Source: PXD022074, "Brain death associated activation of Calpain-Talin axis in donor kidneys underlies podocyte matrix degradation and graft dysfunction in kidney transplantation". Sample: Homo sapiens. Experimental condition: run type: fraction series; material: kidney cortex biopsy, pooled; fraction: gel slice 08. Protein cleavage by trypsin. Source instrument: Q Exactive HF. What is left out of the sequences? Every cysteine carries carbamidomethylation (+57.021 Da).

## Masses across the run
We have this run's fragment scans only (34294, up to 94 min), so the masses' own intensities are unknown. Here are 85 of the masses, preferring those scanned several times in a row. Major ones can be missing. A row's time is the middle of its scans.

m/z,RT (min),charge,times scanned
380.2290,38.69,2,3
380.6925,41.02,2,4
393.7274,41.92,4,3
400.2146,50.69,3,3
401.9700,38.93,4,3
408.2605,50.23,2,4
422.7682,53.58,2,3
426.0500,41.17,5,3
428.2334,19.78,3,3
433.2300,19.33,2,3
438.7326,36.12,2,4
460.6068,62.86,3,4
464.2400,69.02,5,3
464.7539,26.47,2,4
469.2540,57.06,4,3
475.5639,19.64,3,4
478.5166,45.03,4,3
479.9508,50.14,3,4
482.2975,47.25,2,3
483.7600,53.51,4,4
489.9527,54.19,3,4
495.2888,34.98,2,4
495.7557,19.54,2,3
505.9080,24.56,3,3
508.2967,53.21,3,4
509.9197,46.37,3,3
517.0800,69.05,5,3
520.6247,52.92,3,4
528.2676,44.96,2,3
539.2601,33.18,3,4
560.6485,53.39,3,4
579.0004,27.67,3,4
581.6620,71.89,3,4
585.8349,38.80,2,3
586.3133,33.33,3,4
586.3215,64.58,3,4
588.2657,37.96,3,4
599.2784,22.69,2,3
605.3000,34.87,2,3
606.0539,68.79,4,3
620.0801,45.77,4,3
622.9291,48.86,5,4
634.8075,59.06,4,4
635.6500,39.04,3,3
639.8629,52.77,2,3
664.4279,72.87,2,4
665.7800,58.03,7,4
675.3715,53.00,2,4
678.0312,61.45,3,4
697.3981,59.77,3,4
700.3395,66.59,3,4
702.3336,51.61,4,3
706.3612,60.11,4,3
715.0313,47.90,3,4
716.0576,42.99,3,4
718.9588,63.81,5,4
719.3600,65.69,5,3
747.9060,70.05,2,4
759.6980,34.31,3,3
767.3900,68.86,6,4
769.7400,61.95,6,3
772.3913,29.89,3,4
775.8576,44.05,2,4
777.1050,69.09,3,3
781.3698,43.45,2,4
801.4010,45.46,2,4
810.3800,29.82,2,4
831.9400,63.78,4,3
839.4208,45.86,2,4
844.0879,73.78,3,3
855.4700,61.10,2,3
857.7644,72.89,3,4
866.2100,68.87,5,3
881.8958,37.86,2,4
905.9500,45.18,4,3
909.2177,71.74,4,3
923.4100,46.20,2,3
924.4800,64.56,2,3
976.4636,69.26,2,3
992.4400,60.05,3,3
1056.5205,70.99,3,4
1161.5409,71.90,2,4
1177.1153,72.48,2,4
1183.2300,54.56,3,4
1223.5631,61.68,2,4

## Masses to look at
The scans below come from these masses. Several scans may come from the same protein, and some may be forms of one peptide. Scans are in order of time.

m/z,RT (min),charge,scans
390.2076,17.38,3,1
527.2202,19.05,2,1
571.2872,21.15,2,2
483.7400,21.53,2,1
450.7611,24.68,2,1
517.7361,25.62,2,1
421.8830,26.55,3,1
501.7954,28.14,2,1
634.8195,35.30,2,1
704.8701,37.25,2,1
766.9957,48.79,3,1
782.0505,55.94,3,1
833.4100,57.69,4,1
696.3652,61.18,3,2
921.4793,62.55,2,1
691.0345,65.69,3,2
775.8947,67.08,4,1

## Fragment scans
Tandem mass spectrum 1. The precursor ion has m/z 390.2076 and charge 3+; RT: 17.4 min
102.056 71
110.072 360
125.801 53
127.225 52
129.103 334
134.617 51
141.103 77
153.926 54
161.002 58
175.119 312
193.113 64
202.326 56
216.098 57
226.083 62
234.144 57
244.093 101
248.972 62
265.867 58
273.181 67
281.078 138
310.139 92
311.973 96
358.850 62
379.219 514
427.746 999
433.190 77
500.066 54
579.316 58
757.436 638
Possible peptides:
#1 NEAPPDNKKR	0.99
Protein: Choline transporter-like protein 4 (SLC44A4, Q53GD3)
Peak assignments: E immonium = 102.056, y(1) = 175.119, a(2) = 216.098, b(2)-18 = 226.083, b(2) = 244.093, y(4)^2 = 273.181, int(PPD) = 310.139, y(6)^2 = 379.219, y(7)^2 = 427.746, y(6) = 757.436

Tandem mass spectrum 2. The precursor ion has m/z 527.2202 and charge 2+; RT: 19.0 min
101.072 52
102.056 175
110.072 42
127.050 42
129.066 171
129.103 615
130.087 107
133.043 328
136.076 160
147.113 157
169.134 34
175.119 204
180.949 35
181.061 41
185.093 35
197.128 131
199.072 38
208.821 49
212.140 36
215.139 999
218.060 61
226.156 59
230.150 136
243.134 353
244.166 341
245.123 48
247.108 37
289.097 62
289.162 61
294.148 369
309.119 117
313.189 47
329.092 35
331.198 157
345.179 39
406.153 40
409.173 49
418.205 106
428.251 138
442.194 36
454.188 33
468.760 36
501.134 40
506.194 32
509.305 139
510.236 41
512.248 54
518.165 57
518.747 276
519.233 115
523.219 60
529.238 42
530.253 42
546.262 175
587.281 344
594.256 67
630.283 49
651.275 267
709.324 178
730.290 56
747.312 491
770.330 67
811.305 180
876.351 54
Possible peptides:
#1 LECGANDM[Oxidation]K	0.99
Protein: Uromodulin (UMOD, P07911)
Peak assignments: E immonium = 102.056, y(1)-18 = 129.103, y(1)-17 = 130.087, C(cam) immonium = 133.043, y(1) = 147.113, a(2) = 215.139, y(2)-64 = 230.150, b(2) = 243.134, int(CGA) = 289.097, y(2) = 294.148, y(3)-64 = 345.179, y(7)^2 = 406.153, y(3) = 409.173, y(4)-17 = 506.194, y(4) = 523.219, y(6)-64 = 587.281, y(5) = 594.256, y(6) = 651.275, y(7)-64 = 747.312, y(7) = 811.305, y(8)-64 = 876.351

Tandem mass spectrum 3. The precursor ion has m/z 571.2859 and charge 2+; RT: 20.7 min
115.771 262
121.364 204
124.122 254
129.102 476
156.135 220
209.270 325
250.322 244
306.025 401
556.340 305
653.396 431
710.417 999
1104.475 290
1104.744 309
Possible peptides:
#1 DGVCGPPPSKK	0.90
Protein: RNA cytosine C(5)-methyltransferase NSUN2 (NSUN2, Q08J23)
Peak assignments: y(1)-18 = 129.102, y(5) = 556.340, y(6) = 653.396, y(7) = 710.417

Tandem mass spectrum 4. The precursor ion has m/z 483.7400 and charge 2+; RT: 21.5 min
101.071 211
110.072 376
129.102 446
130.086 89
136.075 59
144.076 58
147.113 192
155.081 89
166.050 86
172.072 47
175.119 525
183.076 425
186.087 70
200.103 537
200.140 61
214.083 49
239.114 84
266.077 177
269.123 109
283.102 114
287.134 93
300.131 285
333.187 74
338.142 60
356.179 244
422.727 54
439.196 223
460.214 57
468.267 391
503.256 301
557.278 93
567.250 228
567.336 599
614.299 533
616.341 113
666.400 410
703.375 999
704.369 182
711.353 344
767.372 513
Possible peptides:
#1 AQSLSM[Oxidation]GTR	0.95
Protein: Alpha-aminoadipic semialdehyde synthase, mitochondrial (AASS, Q9UDR5)
Peak assignments: Q immonium = 101.071, y(1) = 175.119, b(2)-17 = 183.076, b(2) = 200.103, b(3)-18 = 269.123, b(3) = 287.134, y(3) = 333.187, y(5)-64 = 503.256, y(5) = 567.250, y(6)-64 = 616.341, y(7)-64 = 703.375, y(7) = 767.372
Another precursor seems to contribute: NGQVVGHVR/2 at m/z 483.27, with b(2) = 172.072, b(3) = 300.131, y(4) = 468.267, y(5) = 567.336, y(6) = 666.400

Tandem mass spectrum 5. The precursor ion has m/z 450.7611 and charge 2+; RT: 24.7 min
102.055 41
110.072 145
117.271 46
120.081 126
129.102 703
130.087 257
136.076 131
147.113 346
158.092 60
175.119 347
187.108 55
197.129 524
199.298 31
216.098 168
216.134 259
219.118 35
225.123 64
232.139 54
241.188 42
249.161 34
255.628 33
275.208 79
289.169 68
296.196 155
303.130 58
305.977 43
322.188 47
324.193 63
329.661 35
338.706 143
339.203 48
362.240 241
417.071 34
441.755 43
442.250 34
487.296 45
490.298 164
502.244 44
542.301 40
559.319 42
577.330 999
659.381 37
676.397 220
Possible peptides:
#1 [Gln->pyro-Glu]-QLVSQSKK	0.99
Protein: E3 UFM1-protein ligase 1 (UFL1, O94874)
Peak assignments: y(1)-18 = 129.102, y(1)-17 = 130.087, y(1) = 147.113, int(VS) = 187.108, a(2) = 197.129, int(SQ) = 216.098, int(SK) = 216.134, b(2) = 225.123, y(2) = 275.208, y(5)^2 = 289.169, a(3) = 296.196, int(SQS) = 303.130, b(3) = 324.193, y(6)^2 = 338.706, y(3) = 362.240, parent-18^2 = 441.755, parent-17^2 = 442.250, y(4) = 490.298, y(5)-18 = 559.319, y(5) = 577.330, y(6) = 676.397

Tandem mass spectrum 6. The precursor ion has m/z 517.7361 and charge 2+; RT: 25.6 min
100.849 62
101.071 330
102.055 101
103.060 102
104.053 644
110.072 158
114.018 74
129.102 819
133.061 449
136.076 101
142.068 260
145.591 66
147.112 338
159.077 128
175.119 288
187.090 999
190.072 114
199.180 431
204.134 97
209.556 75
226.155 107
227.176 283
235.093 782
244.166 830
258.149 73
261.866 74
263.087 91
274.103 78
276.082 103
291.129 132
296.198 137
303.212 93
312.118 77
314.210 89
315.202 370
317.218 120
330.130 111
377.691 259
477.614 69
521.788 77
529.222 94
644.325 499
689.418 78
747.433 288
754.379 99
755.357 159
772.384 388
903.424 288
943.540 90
Possible peptides:
#1 MMQAEEAPK	0.99
Protein: Calcium-transporting ATPase type 2C member 1 (ATP2C1, P98194)
Peak assignments: Q immonium = 101.071, E immonium = 102.055, M immonium = 104.053, y(1)-18 = 129.102, y(1) = 147.112, y(2)-18 = 226.155, a(2) = 235.093, y(2) = 244.166, b(2) = 263.087, int(AEE-18) = 312.118, y(3) = 315.202, int(AEE) = 330.130, y(7)-18^2 = 377.691, y(6) = 644.325, y(7)-18 = 754.379, y(7)-17 = 755.357, y(7) = 772.384, y(8) = 903.424

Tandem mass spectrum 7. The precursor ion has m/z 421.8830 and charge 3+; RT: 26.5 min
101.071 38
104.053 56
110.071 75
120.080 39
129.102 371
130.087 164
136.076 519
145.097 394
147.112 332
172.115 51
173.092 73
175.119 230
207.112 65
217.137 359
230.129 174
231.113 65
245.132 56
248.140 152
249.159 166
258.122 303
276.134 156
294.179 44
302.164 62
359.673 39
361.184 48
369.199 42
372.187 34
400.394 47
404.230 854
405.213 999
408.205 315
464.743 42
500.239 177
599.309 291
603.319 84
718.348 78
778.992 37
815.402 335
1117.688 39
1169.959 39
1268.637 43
Possible peptides:
#1 TAYLPDNKEGR	0.99
Protein: E3 ubiquitin-protein ligase DTX3L (DTX3L, Q8TDB6)
Peak assignments: Y immonium = 136.076, a(2) = 145.097, b(2) = 173.092, y(1) = 175.119, y(5)^2 = 302.164, y(6)^2 = 359.673, y(3) = 361.184, int(NKE) = 372.187, y(7)^2 = 408.205, y(8)^2 = 464.743, y(5) = 603.319, y(6) = 718.348, y(7) = 815.402

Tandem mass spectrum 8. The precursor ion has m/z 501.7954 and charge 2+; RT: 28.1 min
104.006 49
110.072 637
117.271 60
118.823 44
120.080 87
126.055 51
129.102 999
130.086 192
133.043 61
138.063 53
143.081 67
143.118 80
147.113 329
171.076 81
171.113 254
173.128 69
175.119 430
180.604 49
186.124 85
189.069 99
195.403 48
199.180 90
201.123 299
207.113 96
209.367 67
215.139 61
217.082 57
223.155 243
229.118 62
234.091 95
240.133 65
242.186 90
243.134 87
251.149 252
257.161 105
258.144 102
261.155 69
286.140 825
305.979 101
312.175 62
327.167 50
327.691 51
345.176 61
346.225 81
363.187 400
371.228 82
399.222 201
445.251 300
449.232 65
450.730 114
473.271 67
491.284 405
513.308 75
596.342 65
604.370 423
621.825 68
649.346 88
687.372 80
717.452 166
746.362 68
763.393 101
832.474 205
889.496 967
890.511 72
Possible peptides:
#1 IGDIIKSEK	0.99
Protein: E3 UFM1-protein ligase 1 (UFL1, O94874)
Peak assignments: y(1)-18 = 129.102, y(1)-17 = 130.086, a(2) = 143.118, y(1) = 147.113, b(2) = 171.113, int(DI-28) = 201.123, int(SE) = 217.082, int(DI) = 229.118, int(IK) = 242.186, a(3) = 258.144, b(3) = 286.140, y(3)-18 = 345.176, y(3) = 363.187, a(4) = 371.228, b(4) = 399.222, y(8)^2 = 445.251, y(4)-18 = 473.271, y(4) = 491.284, y(5) = 604.370, y(6) = 717.452, y(7) = 832.474, y(8) = 889.496

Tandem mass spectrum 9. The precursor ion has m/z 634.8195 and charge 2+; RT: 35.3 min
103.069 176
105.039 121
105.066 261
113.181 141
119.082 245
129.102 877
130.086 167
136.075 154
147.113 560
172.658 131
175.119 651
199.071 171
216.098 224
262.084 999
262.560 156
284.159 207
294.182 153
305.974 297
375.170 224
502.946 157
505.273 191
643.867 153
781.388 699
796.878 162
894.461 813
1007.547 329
Possible peptides:
#1 TCILFESKDR	0.99
Protein: E3 ubiquitin-protein ligase DTX3L (DTX3L, Q8TDB6)
Peak assignments: y(1) = 175.119, b(2) = 262.084, b(3) = 375.170, y(4) = 505.273, y(6) = 781.388, y(7) = 894.461, y(8) = 1007.547

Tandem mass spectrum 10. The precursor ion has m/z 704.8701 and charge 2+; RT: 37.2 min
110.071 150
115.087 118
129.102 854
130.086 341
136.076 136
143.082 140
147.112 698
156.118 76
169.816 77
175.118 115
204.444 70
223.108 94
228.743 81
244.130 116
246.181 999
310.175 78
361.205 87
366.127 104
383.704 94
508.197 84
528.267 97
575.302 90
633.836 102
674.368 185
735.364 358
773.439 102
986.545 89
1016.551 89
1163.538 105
Possible peptides:
#1 AASYDKVVDVDVK	0.99
Protein: Kinesin-like protein KIF3B (KIF3B, O15066)
Peak assignments: a(2) = 115.087, y(1)-18 = 129.102, y(1)-17 = 130.086, Y immonium = 136.076, b(2) = 143.082, y(1) = 147.112, int(DK) = 244.130, y(2) = 246.181, y(3) = 361.205, int(SYD) = 366.127, b(5) = 508.197, y(5) = 575.302, y(11)^2 = 633.836, y(6) = 674.368, b(7) = 735.364, y(7) = 773.439, y(9) = 1016.551, b(11) = 1163.538

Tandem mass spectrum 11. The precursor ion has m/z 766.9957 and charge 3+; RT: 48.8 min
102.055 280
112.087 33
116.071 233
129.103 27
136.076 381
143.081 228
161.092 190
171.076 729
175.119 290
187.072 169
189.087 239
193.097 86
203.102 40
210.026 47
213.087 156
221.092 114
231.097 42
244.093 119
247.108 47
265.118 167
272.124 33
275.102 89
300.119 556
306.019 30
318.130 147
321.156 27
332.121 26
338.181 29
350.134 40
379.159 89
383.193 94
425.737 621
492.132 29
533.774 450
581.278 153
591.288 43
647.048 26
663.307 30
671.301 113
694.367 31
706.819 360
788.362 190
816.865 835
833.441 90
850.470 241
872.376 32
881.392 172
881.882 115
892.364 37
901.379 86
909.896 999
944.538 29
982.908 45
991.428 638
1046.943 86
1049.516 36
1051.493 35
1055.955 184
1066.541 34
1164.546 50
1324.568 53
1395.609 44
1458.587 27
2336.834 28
Possible peptides:
#1 STEYGEGYACDTDLRGWYR	0.99
Protein: Uromodulin (UMOD, P07911)
Peak assignments: E immonium = 102.055, R-17 immonium = 112.087, Y immonium = 136.076, a(2) = 161.092, b(2)-18 = 171.076, y(1) = 175.119, int(GE) = 187.072, b(2) = 189.087, int(YG-28) = 193.097, int(TE-28) = 203.102, int(TE-18) = 213.087, int(YG) = 221.092, int(TE) = 231.097, int(GEG) = 244.093, b(3)-18 = 300.119, b(3) = 318.130, y(2)-17 = 321.156, y(2) = 338.181, int(EYG) = 350.134, y(6)^2 = 425.737, y(8)^2 = 533.774, y(4) = 581.278, y(9)^2 = 591.288, y(10)^2 = 671.301, y(11)^2 = 706.819, y(12)^2 = 788.362, y(13)^2 = 816.865, y(6)-17 = 833.441, y(6) = 850.470, y(14)-18^2 = 872.376, y(14)^2 = 881.392, y(15)-17^2 = 901.379, y(15)^2 = 909.896, y(16)-17^2 = 982.908, y(16)^2 = 991.428, y(17)-18^2 = 1046.943, y(8)-17 = 1049.516, y(17)^2 = 1055.955, y(8) = 1066.541, y(9)-17 = 1164.546, y(10)-17 = 1324.568, y(11)-17 = 1395.609

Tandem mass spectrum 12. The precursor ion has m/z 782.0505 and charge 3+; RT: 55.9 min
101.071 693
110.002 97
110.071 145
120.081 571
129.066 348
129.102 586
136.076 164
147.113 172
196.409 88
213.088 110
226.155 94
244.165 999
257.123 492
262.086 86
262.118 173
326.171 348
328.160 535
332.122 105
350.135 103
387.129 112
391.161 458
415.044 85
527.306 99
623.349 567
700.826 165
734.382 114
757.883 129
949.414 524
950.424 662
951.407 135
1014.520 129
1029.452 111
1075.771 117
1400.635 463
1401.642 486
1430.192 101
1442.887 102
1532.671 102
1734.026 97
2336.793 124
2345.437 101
Possible peptides:
#1 GAQAIFNELPCEYVEPHELK	0.90
Protein: Alpha-aminoadipic semialdehyde synthase, mitochondrial (AASS, Q9UDR5)
Peak assignments: a(2) = 101.071, H immonium = 110.071, F immonium = 120.081, b(2) = 129.066, y(1)-18 = 129.102, Y immonium = 136.076, y(1) = 147.113, b(3) = 257.123, int(FN) = 262.118, int(VEP) = 326.171, b(4) = 328.160, int(PCE) = 387.129, int(FNE) = 391.161, y(5) = 623.349, y(11)^2 = 700.826, y(6)-18 = 734.382, y(8) = 1014.520, y(11) = 1400.635, y(11) 13C = 1401.642

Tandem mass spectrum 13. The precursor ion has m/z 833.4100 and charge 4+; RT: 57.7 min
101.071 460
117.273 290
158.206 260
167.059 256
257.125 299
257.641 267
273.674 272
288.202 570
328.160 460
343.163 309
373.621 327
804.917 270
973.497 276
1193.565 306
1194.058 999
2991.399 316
Possible peptides:
#1 GAQAIFNELPCEYVEPHELKEVSQTGDLR via the M+1 peak	0.50
#2 GAQAIFN[Deamidated]ELPCEYVEPHELKEVSQTGDLR	0.05
Protein: Alpha-aminoadipic semialdehyde synthase, mitochondrial (AASS, Q9UDR5), if the peptide is right
Peak assignments, taking the likeliest candidate: a(2) = 101.071, b(3) = 257.125, y(2) = 288.202, b(4) = 328.160, y(14)^2 = 804.917, y(20)^2 = 1193.565, y(20)^2 13C = 1194.058

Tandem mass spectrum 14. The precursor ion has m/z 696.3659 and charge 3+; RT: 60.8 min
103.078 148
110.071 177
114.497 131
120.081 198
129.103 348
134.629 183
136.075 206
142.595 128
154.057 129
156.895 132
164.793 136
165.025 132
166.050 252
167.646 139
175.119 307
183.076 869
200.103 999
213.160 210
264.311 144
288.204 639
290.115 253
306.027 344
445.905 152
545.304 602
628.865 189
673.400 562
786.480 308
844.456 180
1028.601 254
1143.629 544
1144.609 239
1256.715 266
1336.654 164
Possible peptides:
#1 AQEANM[Oxidation]GLLDEILKQEIR	0.99
Protein: Alpha-aminoadipic semialdehyde synthase, mitochondrial (AASS, Q9UDR5)
Peak assignments: y(1) = 175.119, b(2)-17 = 183.076, b(2) = 200.103, y(2) = 288.204, y(4) = 545.304, y(10)^2 = 628.865, y(5) = 673.400, y(6) = 786.480, y(14)^2 = 844.456, y(8) = 1028.601, y(9) = 1143.629, y(10) = 1256.715

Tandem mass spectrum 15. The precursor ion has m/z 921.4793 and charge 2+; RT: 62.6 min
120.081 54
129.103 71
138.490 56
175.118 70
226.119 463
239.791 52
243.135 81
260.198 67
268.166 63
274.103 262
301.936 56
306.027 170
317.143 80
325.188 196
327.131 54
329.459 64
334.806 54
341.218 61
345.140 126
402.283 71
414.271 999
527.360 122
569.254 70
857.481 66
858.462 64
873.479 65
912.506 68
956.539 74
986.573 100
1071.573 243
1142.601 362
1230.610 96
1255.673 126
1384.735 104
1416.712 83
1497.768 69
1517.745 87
Possible peptides:
#1 SEGALELADVSNELPGLK	0.99
Protein: RNA cytosine C(5)-methyltransferase NSUN2 (NSUN2, Q08J23)
Peak assignments: y(1)-18 = 129.103, int(LE) = 243.135, y(2) = 260.198, int(LPG) = 268.166, b(3) = 274.103, b(4)-18 = 327.131, b(4) = 345.140, y(4) = 414.271, y(5) = 527.360, b(6)-18 = 569.254, y(8) = 857.481, y(9) = 956.539, y(10) = 1071.573, y(11) = 1142.601, y(12) = 1255.673, y(13) = 1384.735

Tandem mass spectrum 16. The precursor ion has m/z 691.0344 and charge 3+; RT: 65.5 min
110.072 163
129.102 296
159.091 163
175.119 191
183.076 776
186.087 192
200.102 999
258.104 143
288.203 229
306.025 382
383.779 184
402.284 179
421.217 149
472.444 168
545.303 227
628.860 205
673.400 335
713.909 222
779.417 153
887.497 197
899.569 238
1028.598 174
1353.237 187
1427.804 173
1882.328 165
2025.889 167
Against scan 14, this peptide measures about 15.99 Da lighter. Shared peaks include that scan's b(2), y(1), y(2), y(4), y(5), y(8) and y(10)^2.
Possible peptides:
#1 AQEANMGLLDEILKQEIR	0.99
Protein: Alpha-aminoadipic semialdehyde synthase, mitochondrial (AASS, Q9UDR5)
Peak assignments: y(1) = 175.119, b(2)-17 = 183.076, int(AN) = 186.087, b(2) = 200.102, y(2) = 288.203, y(4) = 545.303, y(10)^2 = 628.860, y(5) = 673.400, y(12)^2 = 713.909, y(7) = 899.569, y(8) = 1028.598

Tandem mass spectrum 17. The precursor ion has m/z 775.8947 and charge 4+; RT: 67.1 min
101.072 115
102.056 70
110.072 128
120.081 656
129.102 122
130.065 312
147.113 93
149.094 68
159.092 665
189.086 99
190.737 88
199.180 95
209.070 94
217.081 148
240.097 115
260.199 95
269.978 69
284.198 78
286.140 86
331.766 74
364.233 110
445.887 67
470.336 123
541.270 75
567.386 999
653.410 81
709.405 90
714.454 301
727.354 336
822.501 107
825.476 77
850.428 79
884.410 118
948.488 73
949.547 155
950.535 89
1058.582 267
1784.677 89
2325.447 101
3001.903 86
Possible peptides:
#1 ILHGFKDQVGEDNWQQFSEQFPPLLK	0.90
Protein: Transportin-2 (TNPO2, O14787)
Peak assignments: Q immonium = 101.072, E immonium = 102.056, H immonium = 110.072, F immonium = 120.081, y(1)-18 = 129.102, y(1) = 147.113, W immonium = 159.092, int(SE-28) = 189.086, a(2) = 199.180, int(SE) = 217.081, y(2) = 260.199, y(5)^2 = 284.198, int(VGE) = 286.140, b(3) = 364.233, y(4) = 470.336, y(5) = 567.386, y(6) = 714.454, b(13)^2 = 727.354, y(7)-17 = 825.476, b(15)^2 = 884.410, y(9) = 1058.582

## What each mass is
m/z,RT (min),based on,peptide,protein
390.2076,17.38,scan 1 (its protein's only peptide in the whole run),NEAPPDNKKR,SLC44A4 (rests on one peptide)
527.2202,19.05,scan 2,LECGANDM[Oxidation]K,UMOD
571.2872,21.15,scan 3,DGVCGPPPSKK,NSUN2
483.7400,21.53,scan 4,AQSLSM[Oxidation]GTR,AASS
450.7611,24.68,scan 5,[Gln->pyro-Glu]-QLVSQSKK,UFL1
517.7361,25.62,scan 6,MMQAEEAPK,ATP2C1
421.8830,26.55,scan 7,TAYLPDNKEGR,DTX3L
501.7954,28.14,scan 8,IGDIIKSEK,UFL1
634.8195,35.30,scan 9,TCILFESKDR,DTX3L
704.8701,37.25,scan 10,AASYDKVVDVDVK,KIF3B
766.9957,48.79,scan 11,STEYGEGYACDTDLRGWYR,UMOD
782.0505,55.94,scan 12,GAQAIFNELPCEYVEPHELK,AASS
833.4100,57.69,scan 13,GAQAIFNELPCEYVEPHELKEVSQTGDLR via the M+1 peak (uncertain),"AASS, if the peptide is right"
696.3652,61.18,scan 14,AQEANM[Oxidation]GLLDEILKQEIR,AASS
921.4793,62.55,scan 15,SEGALELADVSNELPGLK,NSUN2
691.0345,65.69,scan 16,AQEANMGLLDEILKQEIR,AASS
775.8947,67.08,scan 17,ILHGFKDQVGEDNWQQFSEQFPPLLK,TNPO2

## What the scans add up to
- Scans 2 and 11: 2 peptides of Uromodulin (UMOD, P07911). These scans cover residues 186-204 and 333-341 of its 640 residues.
- Scans 3 and 15: 2 peptides of RNA cytosine C(5)-methyltransferase NSUN2 (NSUN2, Q08J23). These scans cover residues 339-356 and 499-509 of its 767 residues.
- Scans 4, 12, 14 and 16: 3 peptides of Alpha-aminoadipic semialdehyde synthase, mitochondrial (AASS, Q9UDR5). These scans cover residues 115-132, 230-249 and 472-480 of its 926 residues. Scan 13 may belong here too.
- Scans 5 and 8: 2 peptides of E3 UFM1-protein ligase 1 (UFL1, O94874). These scans cover residues 97-105 and 738-745 of its 794 residues.
- Scans 7 and 9: 2 peptides of E3 ubiquitin-protein ligase DTX3L (DTX3L, Q8TDB6). These scans cover residues 416-425 and 661-671 of its 740 residues.